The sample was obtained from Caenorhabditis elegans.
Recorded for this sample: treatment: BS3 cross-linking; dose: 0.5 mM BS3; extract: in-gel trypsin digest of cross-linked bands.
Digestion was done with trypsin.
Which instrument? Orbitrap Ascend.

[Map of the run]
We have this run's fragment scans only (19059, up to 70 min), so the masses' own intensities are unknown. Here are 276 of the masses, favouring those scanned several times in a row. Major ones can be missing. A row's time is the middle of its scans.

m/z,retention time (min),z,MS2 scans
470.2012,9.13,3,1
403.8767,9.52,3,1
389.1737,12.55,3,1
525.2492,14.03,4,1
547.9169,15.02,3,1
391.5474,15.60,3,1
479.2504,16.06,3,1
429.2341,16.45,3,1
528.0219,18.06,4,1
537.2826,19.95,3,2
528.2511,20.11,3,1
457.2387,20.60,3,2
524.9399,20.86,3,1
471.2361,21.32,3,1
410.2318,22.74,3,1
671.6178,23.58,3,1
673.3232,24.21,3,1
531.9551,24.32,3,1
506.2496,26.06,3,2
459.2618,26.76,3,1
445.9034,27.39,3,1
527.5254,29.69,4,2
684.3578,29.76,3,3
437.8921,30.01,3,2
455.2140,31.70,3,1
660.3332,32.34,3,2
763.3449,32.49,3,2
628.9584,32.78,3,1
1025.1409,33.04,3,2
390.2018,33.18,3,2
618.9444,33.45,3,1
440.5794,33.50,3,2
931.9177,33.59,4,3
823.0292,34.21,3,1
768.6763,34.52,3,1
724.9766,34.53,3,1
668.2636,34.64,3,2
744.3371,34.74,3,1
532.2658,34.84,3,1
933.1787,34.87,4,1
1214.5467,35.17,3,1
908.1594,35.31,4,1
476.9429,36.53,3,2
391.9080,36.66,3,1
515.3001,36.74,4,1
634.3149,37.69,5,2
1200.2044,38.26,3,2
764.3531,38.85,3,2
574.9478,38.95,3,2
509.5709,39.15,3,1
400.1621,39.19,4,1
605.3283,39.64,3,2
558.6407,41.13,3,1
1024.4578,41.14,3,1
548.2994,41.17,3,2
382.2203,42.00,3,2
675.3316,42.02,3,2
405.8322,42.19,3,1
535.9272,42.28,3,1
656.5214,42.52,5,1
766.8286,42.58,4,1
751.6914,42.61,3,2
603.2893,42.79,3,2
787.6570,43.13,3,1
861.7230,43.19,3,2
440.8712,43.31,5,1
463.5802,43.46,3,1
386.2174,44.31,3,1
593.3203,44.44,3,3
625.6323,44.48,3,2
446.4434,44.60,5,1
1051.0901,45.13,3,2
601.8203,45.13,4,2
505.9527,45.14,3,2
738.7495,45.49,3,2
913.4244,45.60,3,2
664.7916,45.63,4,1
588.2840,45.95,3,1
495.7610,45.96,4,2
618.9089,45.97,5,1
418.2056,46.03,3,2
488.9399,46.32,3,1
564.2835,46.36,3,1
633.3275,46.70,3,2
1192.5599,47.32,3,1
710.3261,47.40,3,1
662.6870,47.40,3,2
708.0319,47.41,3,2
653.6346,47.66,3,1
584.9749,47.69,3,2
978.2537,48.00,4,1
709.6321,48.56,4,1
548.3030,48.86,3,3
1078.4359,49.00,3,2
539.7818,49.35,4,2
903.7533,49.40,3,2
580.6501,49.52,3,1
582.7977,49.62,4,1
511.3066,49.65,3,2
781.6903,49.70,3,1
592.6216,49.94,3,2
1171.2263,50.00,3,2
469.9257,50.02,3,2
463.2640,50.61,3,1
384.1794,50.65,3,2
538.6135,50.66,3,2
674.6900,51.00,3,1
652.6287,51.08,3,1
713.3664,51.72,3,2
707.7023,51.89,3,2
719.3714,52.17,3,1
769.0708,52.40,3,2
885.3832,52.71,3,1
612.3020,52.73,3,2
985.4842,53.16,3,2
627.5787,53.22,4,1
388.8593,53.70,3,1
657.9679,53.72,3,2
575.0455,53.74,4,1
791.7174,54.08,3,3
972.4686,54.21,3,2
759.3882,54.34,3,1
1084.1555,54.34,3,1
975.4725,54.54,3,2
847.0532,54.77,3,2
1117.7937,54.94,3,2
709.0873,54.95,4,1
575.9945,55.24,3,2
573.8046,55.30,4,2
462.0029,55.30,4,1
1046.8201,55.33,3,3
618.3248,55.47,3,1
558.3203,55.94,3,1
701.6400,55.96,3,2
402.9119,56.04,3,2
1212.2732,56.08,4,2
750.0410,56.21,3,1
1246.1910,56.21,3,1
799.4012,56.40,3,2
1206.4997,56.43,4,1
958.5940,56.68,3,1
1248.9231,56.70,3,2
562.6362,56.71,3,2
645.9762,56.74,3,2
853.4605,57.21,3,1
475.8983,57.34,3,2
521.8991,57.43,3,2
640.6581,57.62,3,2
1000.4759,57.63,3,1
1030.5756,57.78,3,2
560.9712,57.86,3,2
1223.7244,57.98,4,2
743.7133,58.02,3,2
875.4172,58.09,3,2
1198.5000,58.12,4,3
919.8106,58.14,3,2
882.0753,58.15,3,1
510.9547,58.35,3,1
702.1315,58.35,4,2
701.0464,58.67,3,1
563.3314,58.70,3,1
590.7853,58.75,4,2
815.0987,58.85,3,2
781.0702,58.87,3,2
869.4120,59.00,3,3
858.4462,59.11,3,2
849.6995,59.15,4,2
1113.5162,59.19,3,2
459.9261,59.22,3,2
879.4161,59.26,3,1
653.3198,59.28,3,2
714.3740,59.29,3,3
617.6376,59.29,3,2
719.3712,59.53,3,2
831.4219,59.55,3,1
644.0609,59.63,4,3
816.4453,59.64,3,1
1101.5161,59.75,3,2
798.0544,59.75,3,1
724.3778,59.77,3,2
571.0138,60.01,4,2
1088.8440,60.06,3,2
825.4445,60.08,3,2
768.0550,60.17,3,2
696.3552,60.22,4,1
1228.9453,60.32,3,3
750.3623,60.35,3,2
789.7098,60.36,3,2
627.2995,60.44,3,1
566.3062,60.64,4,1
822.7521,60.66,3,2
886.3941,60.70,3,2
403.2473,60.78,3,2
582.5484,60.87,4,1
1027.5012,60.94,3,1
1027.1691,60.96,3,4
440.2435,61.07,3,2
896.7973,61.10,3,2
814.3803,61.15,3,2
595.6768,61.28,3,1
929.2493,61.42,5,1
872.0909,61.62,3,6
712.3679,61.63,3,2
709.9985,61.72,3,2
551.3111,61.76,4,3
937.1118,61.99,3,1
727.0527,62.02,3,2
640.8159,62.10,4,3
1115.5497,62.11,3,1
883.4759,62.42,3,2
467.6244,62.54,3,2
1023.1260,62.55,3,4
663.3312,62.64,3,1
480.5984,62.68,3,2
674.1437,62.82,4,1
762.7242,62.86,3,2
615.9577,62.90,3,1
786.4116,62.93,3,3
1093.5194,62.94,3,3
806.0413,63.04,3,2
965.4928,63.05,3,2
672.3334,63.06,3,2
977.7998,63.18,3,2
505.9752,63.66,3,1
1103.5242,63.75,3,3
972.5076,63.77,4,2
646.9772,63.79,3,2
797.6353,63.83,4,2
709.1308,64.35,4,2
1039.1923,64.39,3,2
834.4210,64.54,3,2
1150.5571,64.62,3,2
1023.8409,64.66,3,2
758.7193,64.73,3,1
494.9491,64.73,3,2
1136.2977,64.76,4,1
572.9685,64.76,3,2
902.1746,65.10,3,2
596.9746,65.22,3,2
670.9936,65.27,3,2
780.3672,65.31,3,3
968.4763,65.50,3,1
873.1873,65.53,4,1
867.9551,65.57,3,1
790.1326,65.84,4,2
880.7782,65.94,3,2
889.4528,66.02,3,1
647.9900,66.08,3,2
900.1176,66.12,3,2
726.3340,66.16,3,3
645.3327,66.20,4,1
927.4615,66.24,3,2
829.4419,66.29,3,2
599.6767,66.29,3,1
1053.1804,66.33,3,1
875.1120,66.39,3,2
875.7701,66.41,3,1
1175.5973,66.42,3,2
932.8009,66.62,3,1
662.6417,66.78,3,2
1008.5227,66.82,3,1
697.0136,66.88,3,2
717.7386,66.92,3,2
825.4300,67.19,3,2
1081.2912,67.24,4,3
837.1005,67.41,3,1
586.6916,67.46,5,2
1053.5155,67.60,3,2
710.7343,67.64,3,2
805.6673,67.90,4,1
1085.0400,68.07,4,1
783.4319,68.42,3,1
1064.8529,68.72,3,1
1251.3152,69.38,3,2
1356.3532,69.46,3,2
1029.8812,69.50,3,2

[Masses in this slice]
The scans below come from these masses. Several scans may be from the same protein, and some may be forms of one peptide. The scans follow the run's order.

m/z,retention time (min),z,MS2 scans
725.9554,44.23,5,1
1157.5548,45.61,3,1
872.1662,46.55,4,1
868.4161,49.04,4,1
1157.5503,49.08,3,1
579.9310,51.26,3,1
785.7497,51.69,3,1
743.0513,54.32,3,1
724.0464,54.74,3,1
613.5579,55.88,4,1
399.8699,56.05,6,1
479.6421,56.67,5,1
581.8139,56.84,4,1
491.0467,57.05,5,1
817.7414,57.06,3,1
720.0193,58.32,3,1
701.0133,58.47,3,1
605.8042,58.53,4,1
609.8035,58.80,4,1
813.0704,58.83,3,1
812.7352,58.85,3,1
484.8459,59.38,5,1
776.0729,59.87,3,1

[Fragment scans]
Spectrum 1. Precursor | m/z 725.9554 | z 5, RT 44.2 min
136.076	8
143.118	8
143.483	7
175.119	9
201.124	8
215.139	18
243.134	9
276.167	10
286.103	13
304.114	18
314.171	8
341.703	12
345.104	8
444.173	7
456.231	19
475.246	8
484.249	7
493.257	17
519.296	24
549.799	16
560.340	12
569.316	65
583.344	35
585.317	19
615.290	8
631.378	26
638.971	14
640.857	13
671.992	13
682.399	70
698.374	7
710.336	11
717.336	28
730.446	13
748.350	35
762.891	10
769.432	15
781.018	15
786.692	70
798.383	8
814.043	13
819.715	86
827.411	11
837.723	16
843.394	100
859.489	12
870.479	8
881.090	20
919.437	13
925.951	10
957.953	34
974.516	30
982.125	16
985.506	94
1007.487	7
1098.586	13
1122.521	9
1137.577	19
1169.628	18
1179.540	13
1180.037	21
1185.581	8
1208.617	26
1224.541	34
Candidate sequences:
* RNANLISTDIAVDNDVNM(ox)EEDDKPGPSRPATVR, 0.99
Protein: Condensin complex subunit capg-1 (capg-1, G5EFJ4)
Assigned peaks: y23+++ = 843.39, b9 = 985.51, y22+++ = 819.72, y21+++ = 786.69, b6 = 682.40, b5 = 569.32, y11++ = 583.34, y20+++ = 748.35, y17++ = 957.95, y10++ = 519.30, y21++ isotope = 1180.04, y24+++ = 881.09, b4 = 456.23, b11++ = 585.32, internal-STD = 304.11, b11 = 1169.63, b9++ = 493.26, b10++ = 549.80, y27+++ = 982.13, b7 = 769.43, y17+++ = 638.97, b10 = 1098.59, internal-STD-H2O = 286.10, y21++ = 1179.54, y18+++ = 671.99, y12++ = 640.86, y25+++ = 919.44, b6++ = 341.70, y15++ = 827.41, y19+++ = 710.34, y17-CH4SO++ = 925.95, y14++ = 762.89, y1 = 175.12, b8 = 870.48, b15-NH3++ = 798.38, internal-DND = 345.10, internal-IS = 201.12, y13++ = 698.37, b9-H2O++ = 484.25, y18++ = 1007.49, internal-VDND = 444.17

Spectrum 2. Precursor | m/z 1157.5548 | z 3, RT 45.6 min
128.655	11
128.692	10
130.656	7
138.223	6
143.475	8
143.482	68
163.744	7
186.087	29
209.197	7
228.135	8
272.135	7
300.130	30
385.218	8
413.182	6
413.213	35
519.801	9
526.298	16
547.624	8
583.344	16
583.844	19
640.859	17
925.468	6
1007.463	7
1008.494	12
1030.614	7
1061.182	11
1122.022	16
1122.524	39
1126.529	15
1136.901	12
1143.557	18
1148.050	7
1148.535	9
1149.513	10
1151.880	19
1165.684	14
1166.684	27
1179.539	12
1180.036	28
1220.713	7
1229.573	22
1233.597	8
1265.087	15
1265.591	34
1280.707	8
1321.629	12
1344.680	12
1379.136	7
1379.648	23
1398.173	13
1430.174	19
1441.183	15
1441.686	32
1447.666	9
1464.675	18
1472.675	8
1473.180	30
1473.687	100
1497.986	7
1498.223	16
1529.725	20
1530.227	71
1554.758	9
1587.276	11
Candidate sequences:
* NANLISTDIAVDNDVN(deam)M(ox)EEDDKPGPSRPATVR, 0.45
* NANLISTDIAVDN(deam)DVNM(ox)EEDDKPGPSRPATVR, 0.35
Protein: Condensin complex subunit capg-1 (capg-1, G5EFJ4), if the peptide is right
Assigned peaks under the best match: y27++ isotope = 1473.69, y28++ isotope = 1530.23, y20++ = 1122.52, b4 = 413.21, y23++ isotope = 1265.59, y27-CH4SO++ isotope = 1441.69, y27++ = 1473.18, b3 = 300.13, b2 = 186.09, y21++ = 1180.04, y22++ = 1229.57, y28++ = 1529.73, y11++ isotope = 583.84, p-NH3+++ = 1151.88, b27++ = 1464.68, y12++ = 640.86, y11++ = 583.34, b5 = 526.30, y27-CH4SO++ = 1441.18, y23++ = 1265.09, y11 = 1165.68, y24++ = 1321.63, y12 = 1280.71, y7-NH3++ = 385.22, a3 = 272.14, y25++ = 1379.14, b9-NH3 = 925.47

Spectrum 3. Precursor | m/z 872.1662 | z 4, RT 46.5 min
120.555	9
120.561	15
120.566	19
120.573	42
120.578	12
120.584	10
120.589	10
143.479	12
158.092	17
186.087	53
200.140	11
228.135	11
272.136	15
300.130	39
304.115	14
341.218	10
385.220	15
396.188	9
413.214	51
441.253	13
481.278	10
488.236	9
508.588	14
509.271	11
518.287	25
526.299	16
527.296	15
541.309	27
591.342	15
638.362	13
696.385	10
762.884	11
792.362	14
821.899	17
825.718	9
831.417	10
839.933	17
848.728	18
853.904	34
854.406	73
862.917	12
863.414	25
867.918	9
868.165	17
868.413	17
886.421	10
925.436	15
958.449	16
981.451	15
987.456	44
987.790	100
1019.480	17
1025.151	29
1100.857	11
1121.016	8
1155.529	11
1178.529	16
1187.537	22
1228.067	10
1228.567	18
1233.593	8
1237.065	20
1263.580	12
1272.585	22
Candidate sequences:
* NANLISTDIAVDNDVNM(ox)EEDDKP(ox)GPSRPATVR, 0.30
Protein: Condensin complex subunit capg-1 (capg-1, G5EFJ4), if the peptide is right
Assigned peaks: y27+++ isotope = 987.79, b2 = 186.09, b4 = 413.21, y27+++ = 987.46, b3 = 300.13, y28+++ = 1025.15, y10-H2O++ = 518.29, y21++ = 1187.54, y23++ = 1272.59, y22++ = 1237.07, y22-H2O++ isotope = 1228.57, y23+++ = 848.73, a2 = 158.09, p-NH3++++ isotope = 868.17, p-NH3++++ 2nd isotope = 868.41, y21-H2O++ = 1178.53, b5 = 526.30, y26+++ = 958.45, y11++ = 591.34, y10++ = 527.30, a3 = 272.14, y7-NH3++ = 385.22, internal-STD = 304.12, y23-H2O++ = 1263.58, internal-NL = 228.14, internal-NL-CO = 200.14, y30+++ = 1100.86, y21-CH4SO++ = 1155.53, b5-NH3 = 509.27, y22-H2O++ = 1228.07, y24+++ = 886.42, internal-NLI = 341.22, b4-NH3 = 396.19, p-NH3++++ = 867.92, y20-H2O++ = 1121.02

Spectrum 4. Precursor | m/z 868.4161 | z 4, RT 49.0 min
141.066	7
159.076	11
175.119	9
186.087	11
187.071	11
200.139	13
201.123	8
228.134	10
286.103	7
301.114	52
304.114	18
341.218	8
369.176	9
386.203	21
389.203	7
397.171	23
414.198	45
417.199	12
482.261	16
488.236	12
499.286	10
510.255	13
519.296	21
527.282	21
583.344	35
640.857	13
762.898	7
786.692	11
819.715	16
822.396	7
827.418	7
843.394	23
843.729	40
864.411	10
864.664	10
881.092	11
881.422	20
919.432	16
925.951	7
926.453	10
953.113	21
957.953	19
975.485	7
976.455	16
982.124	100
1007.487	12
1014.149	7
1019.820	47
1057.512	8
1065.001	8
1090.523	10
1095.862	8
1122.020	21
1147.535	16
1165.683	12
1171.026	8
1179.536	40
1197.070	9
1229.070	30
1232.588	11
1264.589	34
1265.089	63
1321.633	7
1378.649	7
Compared with scan 1, the neutral mass is about 155.11 Da lighter. The peaks in common include scan 1's y18++, y21++, y21+++, y22+++, y23+++, y24+++, y25+++ and y27+++. Shifted by that mass: that scan's b6 to 527.28 (b5 here).
Candidate sequences:
* NAN(deam)LISTDIAVDNDVNM(ox)EEDDKPGPSRPATVR, 0.65
* N(deam)ANLISTDIAVDNDVNM(ox)EEDDKPGPSRPATVR, 0.30
Protein: Condensin complex subunit capg-1 (capg-1, G5EFJ4)
Assigned peaks under the best match: y27+++ = 982.12, y23++ isotope = 1265.09, b3 = 301.11, y28+++ = 1019.82, b4 = 414.20, y21++ = 1179.54, y23+++ isotope = 843.73, y11++ = 583.34, y23++ = 1264.59, y22++ = 1229.07, b4-NH3 = 397.17, y23+++ = 843.39, y10++ = 519.30, b5 = 527.28, y20++ = 1122.02, y26+++ = 953.11, a4 = 386.20, y24+++ isotope = 881.42, y17++ = 957.95, internal-STD = 304.11, y22+++ = 819.72, y21-CH4SO++ = 1147.54, y25+++ = 919.43, y12++ = 640.86, b5-NH3 = 510.26, y18++ = 1007.49, internal-ISTD = 417.20, y11 = 1165.68, y24+++ = 881.09, y23-CH4SO++ = 1232.59, internal-AN(deam)-CO = 159.08, internal-AN(deam) = 187.07, y21+++ = 786.69, b2 = 186.09, b9-NH3 = 926.45, a5 = 499.29, y22-CH4SO++ = 1197.07, y1 = 175.12, y21-NH3++ = 1171.03, y29+++ = 1057.51, y19++ = 1065.00, internal-IS = 201.12, y30+++ = 1095.86, y25++ = 1378.65, y18-CH4SO++ = 975.49, y17-CH4SO++ = 925.95, y14++ = 762.90, y15++ = 827.42, internal-STD-H2O = 286.10

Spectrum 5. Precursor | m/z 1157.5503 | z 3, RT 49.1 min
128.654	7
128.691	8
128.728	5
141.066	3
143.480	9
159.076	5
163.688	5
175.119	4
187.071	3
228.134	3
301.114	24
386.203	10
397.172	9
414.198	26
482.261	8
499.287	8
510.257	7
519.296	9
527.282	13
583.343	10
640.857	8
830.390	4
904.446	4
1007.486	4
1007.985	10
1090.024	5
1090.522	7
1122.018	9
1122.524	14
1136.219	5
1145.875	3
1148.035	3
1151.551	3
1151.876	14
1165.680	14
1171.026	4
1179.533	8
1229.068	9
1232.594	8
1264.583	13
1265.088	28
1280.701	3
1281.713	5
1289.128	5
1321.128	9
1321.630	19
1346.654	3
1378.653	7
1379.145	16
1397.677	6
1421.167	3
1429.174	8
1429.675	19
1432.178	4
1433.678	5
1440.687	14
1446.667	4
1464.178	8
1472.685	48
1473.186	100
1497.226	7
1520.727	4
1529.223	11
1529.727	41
Against scan 1, the neutral mass is about 155.11 Da lighter. Shared peaks include that scan's y1, y10++, y11++, y12++, y18++ and y21++. Shifted by that mass: that scan's b4 to 301.11 (b3 here), b5 to 414.20 (b4 here), b6 to 527.28 (b5 here), b9 to 830.39 (b8 here).
Candidate sequences:
* N(deam)ANLISTDIAVDNDVNM(ox)EEDDKPGPSRPATVR, 0.70
* NAN(deam)LISTDIAVDNDVNM(ox)EEDDKPGPSRPATVR, 0.25
Protein: Condensin complex subunit capg-1 (capg-1, G5EFJ4)
Assigned peaks under the best match: y27++ isotope = 1473.19, y27++ = 1472.69, y23++ isotope = 1265.09, b4 = 414.20, b3 = 301.11, y26++ isotope = 1429.68, y24++ isotope = 1321.63, y25++ isotope = 1379.15, y11 = 1165.68, y20++ isotope = 1122.52, y27-CH4SO++ = 1440.69, p-NH3+++ = 1151.88, b5 = 527.28, y23++ = 1264.58, y28++ = 1529.22, a4 = 386.20, y11++ = 583.34, y24++ = 1321.13, y22++ = 1229.07, y20++ = 1122.02, y10++ = 519.30, b4-NH3 = 397.17, y27-NH3++ = 1464.18, y21++ = 1179.53, y12++ = 640.86, y26++ = 1429.17, a5 = 499.29, y23-CH4SO++ = 1232.59, y28-CH4SO++ = 1497.23, y20-CH4SO++ isotope = 1090.52, y25++ = 1378.65, b5-NH3 = 510.26, a2 = 159.08, y12 isotope = 1281.71, p-CH4SO+++ = 1136.22, y24-CH4SO++ = 1289.13, y20-CH4SO++ = 1090.02, b8 = 830.39, y18++ = 1007.49, y21-NH3++ = 1171.03, y1 = 175.12, p-H2O+++ = 1151.55, y12 = 1280.70, b2 = 187.07, internal-NL = 228.13

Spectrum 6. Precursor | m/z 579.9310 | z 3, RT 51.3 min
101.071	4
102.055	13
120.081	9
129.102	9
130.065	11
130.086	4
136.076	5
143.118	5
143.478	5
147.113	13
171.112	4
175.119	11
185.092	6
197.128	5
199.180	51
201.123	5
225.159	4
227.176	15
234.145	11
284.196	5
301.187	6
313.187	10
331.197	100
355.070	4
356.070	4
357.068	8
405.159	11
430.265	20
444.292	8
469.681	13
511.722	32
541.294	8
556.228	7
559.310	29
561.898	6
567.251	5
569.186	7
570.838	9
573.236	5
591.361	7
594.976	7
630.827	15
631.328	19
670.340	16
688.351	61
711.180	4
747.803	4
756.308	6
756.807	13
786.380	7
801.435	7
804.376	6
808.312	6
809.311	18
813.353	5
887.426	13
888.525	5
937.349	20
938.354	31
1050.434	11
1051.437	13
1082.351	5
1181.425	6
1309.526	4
Candidate sequences:
* ILGLNEDEIEEVPSK, carrying an iron(III) ion in place of three protons (+52.911 Da) at an undetermined site, 0.90
Protein: Condensin complex subunit capg-1 (capg-1, G5EFJ4)
Assigned peaks: y3 = 331.20, y6 = 688.35, a2 = 199.18, y5 = 559.31, y4 = 430.27, b8 = 937.35, y6-H2O = 670.34, b2 = 227.18, immonium E = 102.06, y1 = 147.11, b9 isotope = 1051.44, y2 = 234.15, b9 = 1050.43, y3-H2O = 313.19, y1-H2O = 129.10, y5-H2O = 541.29, y7 = 801.44, y13++ = 756.31, internal-PS = 185.09, b7 = 808.31, internal-LG-CO = 143.12, b3 = 284.20, internal-VP = 197.13, internal-LG = 171.11, y1-NH3 = 130.09

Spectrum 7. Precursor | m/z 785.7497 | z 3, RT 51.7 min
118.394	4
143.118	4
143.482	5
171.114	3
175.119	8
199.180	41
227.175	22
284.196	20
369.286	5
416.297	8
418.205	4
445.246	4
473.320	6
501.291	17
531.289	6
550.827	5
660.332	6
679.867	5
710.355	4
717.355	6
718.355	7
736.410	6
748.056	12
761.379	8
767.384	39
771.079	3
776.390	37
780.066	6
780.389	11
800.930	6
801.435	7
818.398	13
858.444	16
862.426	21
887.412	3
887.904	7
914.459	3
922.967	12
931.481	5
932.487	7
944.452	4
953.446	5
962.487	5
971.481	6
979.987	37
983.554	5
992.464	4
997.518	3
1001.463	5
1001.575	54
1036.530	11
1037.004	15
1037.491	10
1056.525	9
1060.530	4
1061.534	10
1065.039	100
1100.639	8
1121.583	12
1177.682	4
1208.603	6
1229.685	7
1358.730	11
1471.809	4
Candidate sequences:
* ILGLNEDEIEEVPSK(cam)TDLRK, 0.50
* ILGLNEDEIEEVPSKTD(cam)LRK, 0.20
Protein: Condensin complex subunit capg-1 (capg-1, G5EFJ4), if the peptide is right
Assigned peaks under the best match: y18++ = 1065.04, y8 = 1001.58, a2 = 199.18, y16++ = 979.99, b2 = 227.18, b3 = 284.20, y8++ = 501.29, y14++ = 858.44, y19+++ = 748.06, y15++ = 922.97, y19++ = 1121.58, y11 = 1358.73, y17++ = 1036.53, y18-NH3++ = 1056.53, y3 = 416.30, y9 = 1100.64, y13++ isotope = 801.44, y10 = 1229.69, y16-NH3++ = 971.48, y13++ = 800.93, y12++ = 736.41, y9++ = 550.83, y11++ = 679.87, y8-H2O = 983.55, internal-LG-CO = 143.12, y12 = 1471.81, y15-NH3++ = 914.46, b9 = 997.52, internal-LG = 171.11

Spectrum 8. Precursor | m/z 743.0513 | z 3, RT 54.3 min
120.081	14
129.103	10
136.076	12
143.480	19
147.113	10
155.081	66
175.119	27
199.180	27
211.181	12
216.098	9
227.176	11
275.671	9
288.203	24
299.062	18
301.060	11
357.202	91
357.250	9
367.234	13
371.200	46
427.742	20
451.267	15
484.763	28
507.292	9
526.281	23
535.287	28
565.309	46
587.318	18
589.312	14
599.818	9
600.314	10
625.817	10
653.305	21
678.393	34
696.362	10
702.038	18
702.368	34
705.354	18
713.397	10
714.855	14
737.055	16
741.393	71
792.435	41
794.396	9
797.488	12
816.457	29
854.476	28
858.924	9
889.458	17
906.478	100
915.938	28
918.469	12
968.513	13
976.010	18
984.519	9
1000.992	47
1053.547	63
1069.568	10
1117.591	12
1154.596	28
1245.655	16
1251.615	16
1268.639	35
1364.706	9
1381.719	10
Candidate sequences:
* ILGLNED(cam)EIEEVPSKTDLR, 0.10
* ILGLNEDE(cam)IEEVPSKTDLR, 0.10
* ILGLNEDEIEE(cam)VPSKTDLR, 0.05
* ILGLNEDEIE(cam)EVPSKTDLR, 0.05
Protein: Condensin complex subunit capg-1 (capg-1, G5EFJ4), if the peptide is right
Assigned peaks under the best match: y17++ = 1000.99, y7 = 816.46, y15++ = 915.94, a2 = 199.18, y1 = 175.12, y2 = 288.20, y18+++ = 705.35, p-H2O+++ = 737.06, b2 = 227.18, y13++ = 794.40, y14++ = 858.92

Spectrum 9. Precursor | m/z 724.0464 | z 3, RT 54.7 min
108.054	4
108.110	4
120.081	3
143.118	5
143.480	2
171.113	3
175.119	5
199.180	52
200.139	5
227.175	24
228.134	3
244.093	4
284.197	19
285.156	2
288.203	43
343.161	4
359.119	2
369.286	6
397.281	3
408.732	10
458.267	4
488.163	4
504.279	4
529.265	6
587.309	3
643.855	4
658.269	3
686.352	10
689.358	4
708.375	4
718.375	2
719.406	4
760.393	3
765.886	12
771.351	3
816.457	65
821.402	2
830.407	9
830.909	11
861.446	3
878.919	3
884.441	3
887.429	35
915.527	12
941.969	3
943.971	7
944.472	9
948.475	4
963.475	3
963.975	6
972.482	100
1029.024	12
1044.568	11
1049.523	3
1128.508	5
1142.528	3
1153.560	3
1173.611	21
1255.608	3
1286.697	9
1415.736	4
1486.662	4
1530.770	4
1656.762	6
Against scan 6, this peptide measures about 432.35 Da heavier. Shared peaks include scan 6's b2 and b3. Moved by the same mass, divided by the ion's charge: that scan's y13++ to 972.48 (y17++ here).
Candidate sequences:
* ILGLNEDEIEEVPSKTDLR, 0.99
Protein: Condensin complex subunit capg-1 (capg-1, G5EFJ4)
Assigned peaks: y17++ = 972.48, y7 = 816.46, a2 = 199.18, y2 = 288.20, y15++ = 887.43, b2 = 227.18, y10 = 1173.61, b3 = 284.20, y18++ = 1029.02, y8 = 915.53, y13++ = 765.89, y9 = 1044.57, y14++ isotope = 830.91, y18+++ = 686.35, y7++ = 408.73, y14++ = 830.41, y16++ isotope = 944.47, y11 = 1286.70, y16++ = 943.97, a4 = 369.29, internal-PSKTD = 529.27, y17-NH3++ = 963.98, internal-LG-CO = 143.12, y1 = 175.12, internal-LN-CO = 200.14, y12++ = 708.38, y8++ = 458.27, y6 = 719.41, internal-NE = 244.09, y4 = 504.28, y13 = 1530.77, y11++ = 643.86, internal-NEDE = 488.16, y12 = 1415.74, y15-NH3++ = 878.92, internal-LG = 171.11, y10++ = 587.31, b17++ = 941.97, internal-LN = 228.13, b11 = 1255.61, y17-H2O++ = 963.48, b8 = 884.44, b4 = 397.28, p-NH3+++ = 718.38, internal-GLN = 285.16, y14-H2O++ = 821.40, internal-NED = 359.12

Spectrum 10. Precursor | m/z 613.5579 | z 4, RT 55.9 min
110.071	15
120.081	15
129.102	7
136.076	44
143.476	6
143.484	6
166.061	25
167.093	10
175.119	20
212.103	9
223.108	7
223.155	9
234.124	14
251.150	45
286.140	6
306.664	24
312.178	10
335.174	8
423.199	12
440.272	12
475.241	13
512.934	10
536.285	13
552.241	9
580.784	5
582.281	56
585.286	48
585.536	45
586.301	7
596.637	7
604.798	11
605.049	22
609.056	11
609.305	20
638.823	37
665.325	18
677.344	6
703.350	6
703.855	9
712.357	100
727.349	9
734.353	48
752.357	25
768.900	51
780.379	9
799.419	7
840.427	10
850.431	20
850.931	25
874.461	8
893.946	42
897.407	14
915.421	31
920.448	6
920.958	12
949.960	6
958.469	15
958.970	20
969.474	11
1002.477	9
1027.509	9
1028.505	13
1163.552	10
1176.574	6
Candidate sequences:
* IHGDLESYIFLH(cam)ELDGDKHR, 0.85
Protein: Condensin complex subunit capg-1 (capg-1, G5EFJ4)
Assigned peaks: y11++ = 712.36, y9++ = 582.28, y12++ = 768.90, y18+++ = 734.35, y19++++ = 585.29, y19++++ isotope = 585.54, b2 = 251.15, immonium Y = 136.08, y14++ = 893.95, y10++ = 638.82, b8 = 915.42, y13++ isotope = 850.93, b7 = 752.36, y5++ = 306.66, y1 = 175.12, p-NH3++++ = 609.31, y15++ isotope = 958.97, y13++ = 850.43, b6 = 665.33, immonium F = 120.08, immonium H = 110.07, y15++ = 958.47, b8-H2O = 897.41, b9 = 1028.51, y11+++ = 475.24, b5 = 536.29, y3 = 440.27, b4 = 423.20, b15++ isotope = 920.96, y8 = 969.47, p-H2O++++ = 609.06, y12+++ = 512.93, y7 = 840.43, y9 = 1163.55, y2 = 312.18, y11-H2O++ isotope = 703.86, y6 = 727.35, a2 = 223.16, b4++ = 212.10, internal-H(cam)ELD = 552.24, b15++ = 920.45, y15-NH3++ = 949.96, y11-H2O++ = 703.35, internal-GDL = 286.14

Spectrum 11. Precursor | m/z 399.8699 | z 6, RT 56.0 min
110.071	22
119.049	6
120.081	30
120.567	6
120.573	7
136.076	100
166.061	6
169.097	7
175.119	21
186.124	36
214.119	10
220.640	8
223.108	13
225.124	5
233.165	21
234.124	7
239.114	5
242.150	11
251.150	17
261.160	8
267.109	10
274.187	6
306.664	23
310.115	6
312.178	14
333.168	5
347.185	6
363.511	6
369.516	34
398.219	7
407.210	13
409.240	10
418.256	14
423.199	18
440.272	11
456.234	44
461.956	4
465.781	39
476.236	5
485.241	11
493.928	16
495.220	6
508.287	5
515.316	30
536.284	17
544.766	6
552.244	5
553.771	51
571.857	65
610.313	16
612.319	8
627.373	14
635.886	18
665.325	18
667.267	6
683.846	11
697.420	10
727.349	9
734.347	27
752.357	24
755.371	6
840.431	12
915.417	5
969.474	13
Compared with scan 10, this peptide measures about 57.03 Da lighter. Shared peaks include scan 10's b8, y1, y2, y3, y5++, y6, y7 and y8. Moved by the same mass, divided by the ion's charge: scan 10's y9++ to 553.77, y10++ to 610.31, y11++ to 683.85, y11+++ to 456.23, y12+++ to 493.93.
Candidate sequences:
* IHGDLESYIFLHELDGDKHR, 0.99
Protein: Condensin complex subunit capg-1 (capg-1, G5EFJ4)
Assigned peaks: immonium Y = 136.08, y9++ = 553.77, y11+++ = 456.23, y9+++ = 369.52, immonium F = 120.08, b7-H2O = 734.35, b7 = 752.36, y5++ = 306.66, immonium H = 110.07, internal-IF-CO = 233.17, y1 = 175.12, b4 = 423.20, b6 = 665.33, b2 = 251.15, b5 = 536.28, y12+++ = 493.93, y10++ = 610.31, y2 = 312.18, y10+++ = 407.21, y8 = 969.47, y7 = 840.43, y8++ = 485.24, y3 = 440.27, y11++ = 683.85, internal-HE = 267.11, y6 = 727.35, y3++ = 220.64, y5 = 612.32, internal-IF = 261.16, internal-FLH = 398.22, y9-H2O++ = 544.77, internal-HGD = 310.12, internal-HELD = 495.22, y8-H2O++ = 476.24, a5 = 508.29, internal-HE-CO = 239.11, b6++ = 333.17, b8 = 915.42

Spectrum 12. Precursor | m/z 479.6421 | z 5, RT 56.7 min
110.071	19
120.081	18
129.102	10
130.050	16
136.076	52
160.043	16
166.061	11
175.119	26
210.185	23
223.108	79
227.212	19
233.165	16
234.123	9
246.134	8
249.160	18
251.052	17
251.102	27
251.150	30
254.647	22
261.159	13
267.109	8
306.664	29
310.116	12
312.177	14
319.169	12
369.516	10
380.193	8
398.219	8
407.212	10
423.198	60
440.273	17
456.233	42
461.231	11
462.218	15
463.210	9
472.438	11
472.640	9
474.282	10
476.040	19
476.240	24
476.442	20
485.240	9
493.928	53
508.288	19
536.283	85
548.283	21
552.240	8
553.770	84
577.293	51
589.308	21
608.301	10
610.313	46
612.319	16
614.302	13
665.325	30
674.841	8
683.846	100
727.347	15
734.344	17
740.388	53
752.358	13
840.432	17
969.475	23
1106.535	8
The same neutral mass as scan 11, in a different charge state. Recurring here: that scan's y8++, y9++, y9+++, y10++, y10+++, y11++, y11+++ and y12+++.
Candidate sequences:
* IHGDLESYIFLHELDGDKHR, 0.99
Protein: Condensin complex subunit capg-1 (capg-1, G5EFJ4)
Assigned peaks: y11++ = 683.85, b5 = 536.28, y9++ = 553.77, internal-SY-CO = 223.11, b4 = 423.20, y12++ = 740.39, y12+++ = 493.93, immonium Y = 136.08, y14+++ = 577.29, y10++ = 610.31, y11+++ = 456.23, b2 = 251.15, b6 = 665.33, y5++ = 306.66, internal-SY = 251.10, y1 = 175.12, p-NH3^5 = 476.24, y8 = 969.48, y13+++ = 548.28, p-NH3^5 isotope = 476.44, immonium H = 110.07, a5 = 508.29, p-H2O^5 = 476.04, immonium F = 120.08, b7-H2O = 734.34, y3 = 440.27, y7 = 840.43, internal-IF-CO = 233.17, y5 = 612.32, y6 = 727.35, y2 = 312.18, b7 = 752.36, internal-IF = 261.16, internal-HGD = 310.12, y9+++ = 369.52, y10+++ = 407.21, y8++ = 485.24, internal-FLH = 398.22, y9 = 1106.54, internal-LHE = 380.19, y11-H2O++ = 674.84, internal-HE = 267.11

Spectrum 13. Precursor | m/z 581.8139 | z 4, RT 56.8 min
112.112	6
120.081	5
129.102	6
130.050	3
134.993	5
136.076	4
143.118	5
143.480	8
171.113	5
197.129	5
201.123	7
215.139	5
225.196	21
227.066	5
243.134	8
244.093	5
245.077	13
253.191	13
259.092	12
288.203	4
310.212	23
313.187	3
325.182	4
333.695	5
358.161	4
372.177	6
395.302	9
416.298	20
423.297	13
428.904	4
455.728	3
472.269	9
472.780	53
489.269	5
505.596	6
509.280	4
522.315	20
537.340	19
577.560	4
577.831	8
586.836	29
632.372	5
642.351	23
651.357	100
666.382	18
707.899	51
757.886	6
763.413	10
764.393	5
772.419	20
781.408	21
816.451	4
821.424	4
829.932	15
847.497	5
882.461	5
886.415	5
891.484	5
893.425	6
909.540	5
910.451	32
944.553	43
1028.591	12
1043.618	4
Candidate sequences:
* (+26)-ILGLNEDEIEEVPSKTDLRK, 0.85
Protein: Condensin complex subunit capg-1 (capg-1, G5EFJ4)
Assigned peaks: y11++ = 651.36, y8++ = 472.78, y12++ = 707.90, y8 = 944.55, b8 = 910.45, y10++ = 586.84, y11-H2O++ = 642.35, b3 = 310.21, b7 = 781.41, a2 = 225.20, y13++ = 772.42, y9++ = 522.32, y3 = 416.30, b5 = 537.34, b6 = 666.38, y14++ = 829.93, b2 = 253.19, b4 = 423.30, internal-ED = 245.08, internal-EE = 259.09, y12+++ = 472.27, a4 = 395.30, internal-EI = 243.13, y10-H2O++ = 577.83, b8-NH3 = 893.43, y1-H2O = 129.10, internal-EIE = 372.18, a1 = 112.11, internal-LG-CO = 143.12, internal-VP = 197.13, y5 = 632.37, internal-NE = 244.09, y7 = 847.50, internal-ED-H2O = 227.07, internal-LG = 171.11, internal-EI-CO = 215.14, a8 = 882.46, y14-NH3++ = 821.42, p-NH3++++ = 577.56, y9 = 1043.62, internal-DEI = 358.16, internal-PSK = 313.19

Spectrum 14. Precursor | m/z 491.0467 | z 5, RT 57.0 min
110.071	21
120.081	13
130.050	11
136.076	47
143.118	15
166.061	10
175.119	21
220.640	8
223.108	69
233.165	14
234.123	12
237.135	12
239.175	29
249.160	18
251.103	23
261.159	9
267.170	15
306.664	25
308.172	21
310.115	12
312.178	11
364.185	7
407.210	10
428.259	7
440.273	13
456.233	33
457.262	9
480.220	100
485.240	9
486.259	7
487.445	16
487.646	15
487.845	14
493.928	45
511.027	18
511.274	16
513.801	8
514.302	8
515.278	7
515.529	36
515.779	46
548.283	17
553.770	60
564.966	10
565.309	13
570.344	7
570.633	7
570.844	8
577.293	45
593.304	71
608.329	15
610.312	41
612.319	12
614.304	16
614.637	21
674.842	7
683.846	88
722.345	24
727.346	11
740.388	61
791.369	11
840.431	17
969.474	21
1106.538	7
Candidate sequences:
* IH(cam)GDLESYIFLHELDGDKHR, 0.40
* (cam)-IHGDLESYIFLHELDGDKHR, 0.25
* IHGD(cam)LESYIFLHELDGDKHR, 0.05
Protein: Condensin complex subunit capg-1 (capg-1, G5EFJ4), if the peptide is right
Assigned peaks under the best match: b4 = 480.22, y11++ = 683.85, b5 = 593.30, internal-SY-CO = 223.11, y12++ = 740.39, y9++ = 553.77, immonium Y = 136.08, y12+++ = 493.93, y14+++ = 577.29, y10++ = 610.31, y11+++ = 456.23, y5++ = 306.66, b6 = 722.35, internal-SY = 251.10, b2 = 308.17, y8 = 969.47, immonium H = 110.07, y1 = 175.12, y7 = 840.43, y13+++ = 548.28, p-H2O^5 = 487.45, p-NH3^5 = 487.65, internal-IF-CO = 233.17, p-NH3^5 isotope = 487.85, a5 = 565.31, immonium F = 120.08, y3 = 440.27, y5 = 612.32, b7-H2O = 791.37, y6 = 727.35, y2 = 312.18, y10+++ = 407.21, internal-IF = 261.16, y8++ = 485.24, y3++ = 220.64, y9 = 1106.54, y11-H2O++ = 674.84, internal-SYI = 364.19

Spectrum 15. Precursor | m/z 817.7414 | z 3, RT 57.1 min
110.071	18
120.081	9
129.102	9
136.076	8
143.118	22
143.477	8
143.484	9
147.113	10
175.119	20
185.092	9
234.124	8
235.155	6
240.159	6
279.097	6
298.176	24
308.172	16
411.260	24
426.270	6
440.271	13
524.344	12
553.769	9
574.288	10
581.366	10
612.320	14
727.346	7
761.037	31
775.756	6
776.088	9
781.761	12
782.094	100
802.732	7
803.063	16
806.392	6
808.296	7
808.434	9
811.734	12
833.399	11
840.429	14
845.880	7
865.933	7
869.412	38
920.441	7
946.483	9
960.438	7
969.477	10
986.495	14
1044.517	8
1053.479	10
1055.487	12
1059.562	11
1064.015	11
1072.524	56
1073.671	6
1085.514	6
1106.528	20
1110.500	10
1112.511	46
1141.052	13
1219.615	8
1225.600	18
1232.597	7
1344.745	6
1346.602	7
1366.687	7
Candidate sequences:
* IH(cam)GDLESYIFLHELDGDKHR, 0.50
* (cam)-IHGDLESYIFLHELDGDKHR, 0.30
Protein: Condensin complex subunit capg-1 (capg-1, G5EFJ4), if the peptide is right
Assigned peaks under the best match: y18++ = 1072.52, y9 = 1106.53, y1 = 175.12, immonium H = 110.07, b2 = 308.17, y5 = 612.32, y16++ = 986.50, y7 = 840.43, y3 = 440.27, p-H2O+++ = 811.73, y18-NH3++ = 1064.02, y8 = 969.48, immonium F = 120.08, y9++ = 553.77, y10 = 1219.62, immonium Y = 136.08, y11 = 1366.69, b10 = 1232.60, b15++ = 920.44, y6 = 727.35, b9 = 1085.51, b13++ = 806.39

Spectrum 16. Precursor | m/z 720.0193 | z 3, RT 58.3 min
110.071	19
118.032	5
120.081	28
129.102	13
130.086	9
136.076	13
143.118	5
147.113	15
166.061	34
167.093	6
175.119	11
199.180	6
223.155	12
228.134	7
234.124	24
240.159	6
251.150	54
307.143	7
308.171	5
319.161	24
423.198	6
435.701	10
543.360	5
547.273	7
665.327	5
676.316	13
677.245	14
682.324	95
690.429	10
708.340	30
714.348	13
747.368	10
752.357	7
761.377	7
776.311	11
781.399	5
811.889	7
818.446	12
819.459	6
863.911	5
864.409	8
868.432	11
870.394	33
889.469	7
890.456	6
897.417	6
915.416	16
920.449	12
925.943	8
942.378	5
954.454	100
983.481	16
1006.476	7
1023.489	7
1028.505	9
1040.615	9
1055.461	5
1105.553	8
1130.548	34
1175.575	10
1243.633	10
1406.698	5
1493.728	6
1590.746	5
Relative to scan 12, the neutral mass is about 236.14 Da lighter. Shared peaks include that scan's b2, b4, b6 and b7. Moved by the same mass, divided by the ion's charge: that scan's y9 to 870.39 (y7 here), y9++ to 435.70 (y7++ here).
Candidate sequences:
* IHGDLESYIFLH(cam)ELDGDK, 0.90
Protein: Condensin complex subunit capg-1 (capg-1, G5EFJ4)
Assigned peaks: y16++ = 954.45, y17+++ = 682.32, b2 = 251.15, y9 = 1130.55, y7 = 870.39, immonium F = 120.08, y3 = 319.16, immonium H = 110.07, y8 = 983.48, b8 = 915.42, y1 = 147.11, y6 = 676.32, immonium Y = 136.08, p-NH3+++ = 714.35, y1-H2O = 129.10, a2 = 223.16, b15++ = 920.45, y14++ = 868.43, b10 = 1175.58, y12++ = 747.37, y10 = 1243.63, y7++ = 435.70, b9 = 1028.51, y1-NH3 = 130.09, y15++ = 925.94, b7 = 752.36, b17++ = 1006.48, y13++ = 811.89, y5 = 547.27, b4 = 423.20, y12 = 1493.73, b8-H2O = 897.42, b3 = 308.17, y11 = 1406.70, b6 = 665.33

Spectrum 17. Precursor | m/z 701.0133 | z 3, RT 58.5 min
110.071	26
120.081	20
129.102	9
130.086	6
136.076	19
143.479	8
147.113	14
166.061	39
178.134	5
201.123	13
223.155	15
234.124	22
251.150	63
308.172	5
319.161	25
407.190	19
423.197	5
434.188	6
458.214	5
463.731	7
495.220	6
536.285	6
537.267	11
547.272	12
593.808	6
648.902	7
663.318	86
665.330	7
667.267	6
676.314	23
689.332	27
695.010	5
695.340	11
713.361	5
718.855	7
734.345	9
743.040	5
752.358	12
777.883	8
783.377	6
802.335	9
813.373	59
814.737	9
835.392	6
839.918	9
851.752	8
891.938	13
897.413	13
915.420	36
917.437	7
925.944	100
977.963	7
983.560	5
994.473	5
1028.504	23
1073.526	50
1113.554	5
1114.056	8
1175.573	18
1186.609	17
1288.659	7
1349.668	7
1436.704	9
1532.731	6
Compared with scan 16, the neutral mass is about 57.02 Da lighter. The peaks in common include that scan's b7, b8, b9, b10, y1, y3, y5 and y6. Moved by the same mass, divided by the ion's charge: that scan's b15++ to 891.94, b17++ to 977.96, y7 to 813.37, y7++ to 407.19, y9 to 1073.53.
Candidate sequences:
* IHGDLESYIFLHELDGDK, 0.99
Protein: Condensin complex subunit capg-1 (capg-1, G5EFJ4)
Assigned peaks: y16++ = 925.94, y17+++ = 663.32, b2 = 251.15, y7 = 813.37, y9 = 1073.53, b8 = 915.42, immonium H = 110.07, y3 = 319.16, y6 = 676.31, b9 = 1028.50, immonium F = 120.08, y7++ = 407.19, immonium Y = 136.08, b10 = 1175.57, y10 = 1186.61, a2 = 223.16, y1 = 147.11, b8-H2O = 897.41, b15++ = 891.94, y5 = 547.27, b7 = 752.36, p-NH3+++ = 695.34, y9++ = 537.27, b7-H2O = 734.35, y1-H2O = 129.10, y12 = 1436.70, y14++ = 839.92, b13++ = 777.88, y16-NH3++ = 917.44, y11 = 1349.67, y12++ = 718.86, b17++ = 977.96, b11 = 1288.66, b6 = 665.33, y8++ = 463.73, y1-NH3 = 130.09, y10++ = 593.81, y4 = 434.19, internal-HELD = 495.22, b5 = 536.29, y13++ = 783.38, p-H2O+++ = 695.01, b3 = 308.17, b8++ = 458.21, b4 = 423.20, y17++ = 994.47, b12++ = 713.36

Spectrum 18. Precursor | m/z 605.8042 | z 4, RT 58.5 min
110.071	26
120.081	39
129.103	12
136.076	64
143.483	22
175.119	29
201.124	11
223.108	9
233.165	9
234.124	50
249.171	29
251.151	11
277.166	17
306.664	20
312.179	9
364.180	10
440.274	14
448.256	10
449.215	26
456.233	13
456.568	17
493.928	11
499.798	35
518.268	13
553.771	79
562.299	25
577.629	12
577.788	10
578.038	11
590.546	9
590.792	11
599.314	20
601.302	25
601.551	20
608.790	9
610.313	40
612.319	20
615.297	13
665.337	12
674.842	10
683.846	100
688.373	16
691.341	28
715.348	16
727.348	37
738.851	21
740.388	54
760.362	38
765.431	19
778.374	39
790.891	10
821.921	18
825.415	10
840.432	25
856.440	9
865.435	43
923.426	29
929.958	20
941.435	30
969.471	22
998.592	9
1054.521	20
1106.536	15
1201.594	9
Candidate sequences: not identified

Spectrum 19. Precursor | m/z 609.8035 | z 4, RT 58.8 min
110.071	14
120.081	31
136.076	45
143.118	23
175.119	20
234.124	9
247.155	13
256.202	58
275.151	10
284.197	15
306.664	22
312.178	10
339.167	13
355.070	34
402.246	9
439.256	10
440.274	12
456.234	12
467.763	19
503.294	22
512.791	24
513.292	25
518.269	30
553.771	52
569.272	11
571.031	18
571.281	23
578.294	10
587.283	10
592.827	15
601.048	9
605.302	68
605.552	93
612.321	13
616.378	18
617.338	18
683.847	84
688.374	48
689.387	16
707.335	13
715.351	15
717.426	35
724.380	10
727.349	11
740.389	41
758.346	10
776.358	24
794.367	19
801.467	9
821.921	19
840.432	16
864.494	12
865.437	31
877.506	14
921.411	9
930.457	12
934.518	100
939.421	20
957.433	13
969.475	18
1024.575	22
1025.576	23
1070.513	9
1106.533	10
Candidate sequences: no peptide assigned

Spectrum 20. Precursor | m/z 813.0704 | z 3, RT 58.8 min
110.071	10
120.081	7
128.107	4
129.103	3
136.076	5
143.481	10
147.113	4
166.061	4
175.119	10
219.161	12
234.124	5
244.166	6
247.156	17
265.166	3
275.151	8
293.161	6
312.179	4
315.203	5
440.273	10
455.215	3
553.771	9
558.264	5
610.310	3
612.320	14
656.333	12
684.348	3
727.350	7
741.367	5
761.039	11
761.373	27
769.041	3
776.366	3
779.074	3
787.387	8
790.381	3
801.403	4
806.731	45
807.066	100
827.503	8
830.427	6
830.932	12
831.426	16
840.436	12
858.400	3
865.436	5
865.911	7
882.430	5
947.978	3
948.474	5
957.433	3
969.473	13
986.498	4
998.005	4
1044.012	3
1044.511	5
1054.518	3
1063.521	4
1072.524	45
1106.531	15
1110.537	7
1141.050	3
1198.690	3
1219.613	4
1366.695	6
Compared with scan 10, this peptide measures about 14.01 Da lighter. Recurring here: that scan's y1, y2, y3, y6, y7 and y8.
Candidate sequences:
* (carb)-IHGDLESYIFLHELDGDKHR, 0.85
Protein: Condensin complex subunit capg-1 (capg-1, G5EFJ4)
Assigned peaks: p-H2O+++ = 807.07, y18++ = 1072.52, y19+++ isotope = 761.37, y9 = 1106.53, y5 = 612.32, y8 = 969.47, y7 = 840.44, y19+++ = 761.04, y3 = 440.27, y1 = 175.12, immonium H = 110.07, y9++ = 553.77, y6 = 727.35, immonium F = 120.08, y11 = 1366.70, immonium Y = 136.08, y17++ isotope = 1044.51, y14++ = 865.44, y2 = 312.18, y16++ = 986.50, b18++ = 1063.52, y10 = 1219.61, b13-H2O++ = 790.38, y17++ = 1044.01, y10++ = 610.31, b18-H2O++ = 1054.52, a1 = 129.10, y19++ = 1141.05

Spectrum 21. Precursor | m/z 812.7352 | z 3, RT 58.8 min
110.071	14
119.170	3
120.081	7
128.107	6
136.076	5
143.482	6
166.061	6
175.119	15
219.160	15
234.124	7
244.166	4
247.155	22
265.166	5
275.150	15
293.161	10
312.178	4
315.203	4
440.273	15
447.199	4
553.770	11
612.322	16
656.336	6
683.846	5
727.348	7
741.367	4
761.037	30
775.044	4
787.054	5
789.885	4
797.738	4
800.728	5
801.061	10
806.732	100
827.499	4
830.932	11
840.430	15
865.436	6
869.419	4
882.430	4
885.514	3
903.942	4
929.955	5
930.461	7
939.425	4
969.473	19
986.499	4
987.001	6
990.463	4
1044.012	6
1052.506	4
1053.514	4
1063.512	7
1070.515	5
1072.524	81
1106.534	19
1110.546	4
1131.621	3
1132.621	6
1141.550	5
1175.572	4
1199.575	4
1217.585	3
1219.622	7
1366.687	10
Against scan 10, the neutral mass is about 15.02 Da lighter. Recurring here: scan 10's y1, y2, y3, y6, y7 and y8.
Candidate sequences:
* (ac)-IHGDLESYIFLHELDGDKHR, 0.70
Protein: Condensin complex subunit capg-1 (capg-1, G5EFJ4), if the peptide is right
Assigned peaks: p-H2O+++ = 806.73, y18++ = 1072.52, y19+++ = 761.04, y9 = 1106.53, y8 = 969.47, y5 = 612.32, y3 = 440.27, b2-H2O = 275.15, y1 = 175.12, y7 = 840.43, immonium H = 110.07, y9++ = 553.77, b2 = 293.16, y11 = 1366.69, y15++ isotope = 930.46, y18-H2O++ = 1063.51, immonium F = 120.08, y6 = 727.35, y10 = 1219.62, y16++ isotope = 987.00, y17++ = 1044.01, a1 = 128.11, y14++ = 865.44, y11++ = 683.85, b9 = 1070.52, a2 = 265.17, immonium Y = 136.08, y15++ = 929.96, b8-H2O = 939.43, y16++ = 986.50, b13-H2O++ = 789.89, b15-H2O++ = 903.94, b9-H2O isotope = 1053.51, y2 = 312.18, b10-H2O = 1199.58, b4-H2O = 447.20, b9-H2O = 1052.51, b10 = 1217.59

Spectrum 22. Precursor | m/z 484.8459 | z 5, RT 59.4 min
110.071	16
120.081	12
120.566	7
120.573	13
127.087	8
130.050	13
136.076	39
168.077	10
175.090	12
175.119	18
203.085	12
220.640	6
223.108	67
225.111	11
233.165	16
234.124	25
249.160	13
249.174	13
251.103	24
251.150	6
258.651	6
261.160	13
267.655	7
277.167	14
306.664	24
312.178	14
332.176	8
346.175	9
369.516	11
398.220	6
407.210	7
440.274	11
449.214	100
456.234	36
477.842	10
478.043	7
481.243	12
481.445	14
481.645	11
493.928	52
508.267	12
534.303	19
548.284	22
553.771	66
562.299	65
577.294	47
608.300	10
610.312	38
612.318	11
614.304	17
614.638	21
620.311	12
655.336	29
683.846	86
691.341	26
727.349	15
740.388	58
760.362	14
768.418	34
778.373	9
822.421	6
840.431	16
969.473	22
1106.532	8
Compared with scan 11, this peptide measures about 26.02 Da heavier. Shared peaks include that scan's y8, y9++, y9+++, y10++, y10+++, y11++, y11+++ and y12+++. Shifted by that mass, divided by the ion's charge: that scan's b2 to 277.17, b4 to 449.21, b5 to 562.30, b6 to 691.34, b6++ to 346.18.
Candidate sequences:
* (+26)-IHGDLESYIFLHELDGDKHR, 0.55
Protein: Condensin complex subunit capg-1 (capg-1, G5EFJ4), if the peptide is right
Assigned peaks: b4 = 449.21, y11++ = 683.85, internal-SY-CO = 223.11, y9++ = 553.77, b5 = 562.30, y12++ = 740.39, y12+++ = 493.93, y14+++ = 577.29, immonium Y = 136.08, y10++ = 610.31, y11+++ = 456.23, b6 = 691.34, internal-SY = 251.10, y5++ = 306.66, y8 = 969.47, y13+++ = 548.28, a5 = 534.30, y1 = 175.12, internal-IF-CO = 233.17, y7 = 840.43, immonium H = 110.07, y6 = 727.35, b2 = 277.17, y2 = 312.18, b7-H2O = 760.36, p-NH3^5 = 481.45, a2 = 249.17, internal-IF = 261.16, y15+++ = 620.31, p-H2O^5 = 481.24, immonium F = 120.08, b4++ = 225.11, y5 = 612.32, p-NH3^5 isotope = 481.65, y3 = 440.27, y9+++ = 369.52, b6++ = 346.18, b7 = 778.37, y9 = 1106.53, y10+++ = 407.21, internal-LH = 251.15, internal-FLH = 398.22, y3++ = 220.64, y7-H2O = 822.42

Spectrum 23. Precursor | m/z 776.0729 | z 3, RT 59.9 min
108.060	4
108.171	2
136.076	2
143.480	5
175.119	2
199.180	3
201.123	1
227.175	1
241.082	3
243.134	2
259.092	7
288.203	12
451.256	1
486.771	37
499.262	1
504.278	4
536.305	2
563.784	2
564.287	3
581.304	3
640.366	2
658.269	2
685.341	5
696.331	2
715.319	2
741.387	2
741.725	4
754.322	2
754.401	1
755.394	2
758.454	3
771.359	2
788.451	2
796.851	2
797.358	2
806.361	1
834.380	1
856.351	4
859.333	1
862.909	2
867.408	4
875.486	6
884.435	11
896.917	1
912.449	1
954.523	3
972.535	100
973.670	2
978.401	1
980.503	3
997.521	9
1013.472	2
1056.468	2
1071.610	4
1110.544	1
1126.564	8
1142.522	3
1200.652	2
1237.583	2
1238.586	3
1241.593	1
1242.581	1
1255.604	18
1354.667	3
Compared with scan 9, this peptide measures about 156.08 Da heavier. The peaks in common include scan 9's b2, b8 and b11. Shifted by that mass, divided by the ion's charge: that scan's y6 to 875.49 (y7 here), y7 to 972.54 (y8 here), y7++ to 486.77 (y8++ here), y8 to 1071.61 (y9 here), y8++ to 536.31 (y9++ here).
Candidate sequences:
* ILGLNEDEIEEVPSK(fo)TDLRK, 0.80
Protein: Condensin complex subunit capg-1 (capg-1, G5EFJ4), if the peptide is right
Assigned peaks: y8 = 972.54, y8++ = 486.77, b11 = 1255.60, b8 = 884.44, b9 = 997.52, b10 = 1126.56, internal-EE = 259.09, y7 = 875.49, y9 = 1071.61, b8-NH3 = 867.41, y8-H2O = 954.52, b9-NH3 = 980.50, a2 = 199.18, internal-EE-H2O = 241.08, b12 = 1354.67, b11-NH3 = 1238.59, y6 = 788.45, internal-EI = 243.13, y9++ = 536.31, y10 = 1200.65, b7 = 755.39, b6 = 640.37, b11-H2O = 1237.58, b2 = 227.18

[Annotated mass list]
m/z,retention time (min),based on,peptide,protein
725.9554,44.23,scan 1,RNANLISTDIAVDNDVNM(ox)EEDDKPGPSRPATVR,capg-1
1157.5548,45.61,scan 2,NANLISTDIAVDNDVN(deam)M(ox)EEDDKPGPSRPATVR (only a guess),"capg-1, if the peptide is right"
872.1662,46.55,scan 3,NANLISTDIAVDNDVNM(ox)EEDDKP(ox)GPSRPATVR (only a guess),"capg-1, if the peptide is right"
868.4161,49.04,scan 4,NAN(deam)LISTDIAVDNDVNM(ox)EEDDKPGPSRPATVR (site uncertain),capg-1
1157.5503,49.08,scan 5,N(deam)ANLISTDIAVDNDVNM(ox)EEDDKPGPSRPATVR (site uncertain),capg-1
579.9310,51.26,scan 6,ILGLNEDEIEEVPSK + an iron(III) ion in place of three protons (+52.911 Da) (site open),capg-1
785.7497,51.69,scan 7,ILGLNEDEIEEVPSK(cam)TDLRK (only a guess),"capg-1, if the peptide is right"
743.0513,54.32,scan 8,ILGLNED(cam)EIEEVPSKTDLR (only a guess),"capg-1, if the peptide is right"
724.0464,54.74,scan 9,ILGLNEDEIEEVPSKTDLR,capg-1
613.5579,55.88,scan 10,IHGDLESYIFLH(cam)ELDGDKHR,capg-1
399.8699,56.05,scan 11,IHGDLESYIFLHELDGDKHR,capg-1
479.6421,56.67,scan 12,IHGDLESYIFLHELDGDKHR,capg-1
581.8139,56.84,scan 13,(+26)-ILGLNEDEIEEVPSKTDLRK,capg-1
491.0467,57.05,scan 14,IH(cam)GDLESYIFLHELDGDKHR (only a guess),"capg-1, if the peptide is right"
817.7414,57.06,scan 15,IH(cam)GDLESYIFLHELDGDKHR (only a guess),"capg-1, if the peptide is right"
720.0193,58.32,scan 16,IHGDLESYIFLH(cam)ELDGDK,capg-1
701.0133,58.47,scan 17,IHGDLESYIFLHELDGDK,capg-1
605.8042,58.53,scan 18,unknown,-
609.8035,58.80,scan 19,unknown,-
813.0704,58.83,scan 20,(carb)-IHGDLESYIFLHELDGDKHR,capg-1
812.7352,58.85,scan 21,(ac)-IHGDLESYIFLHELDGDKHR (uncertain),"capg-1, if the peptide is right"
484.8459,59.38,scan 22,(+26)-IHGDLESYIFLHELDGDKHR (uncertain),"capg-1, if the peptide is right"
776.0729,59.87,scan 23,ILGLNEDEIEEVPSK(fo)TDLRK (uncertain),"capg-1, if the peptide is right"

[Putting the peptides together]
- Scans 1, 4, 5, 6, 9, 10, 11, 12, 13, 16, 17 and 20: 7 peptides of Condensin complex subunit capg-1 (capg-1, G5EFJ4). These scans cover residues 992-1011, 1025-1044 and 1054-1086 of its 1153 residues. Scans 2, 3, 7, 8, 14, 15, 21, 22 and 23 may belong here too.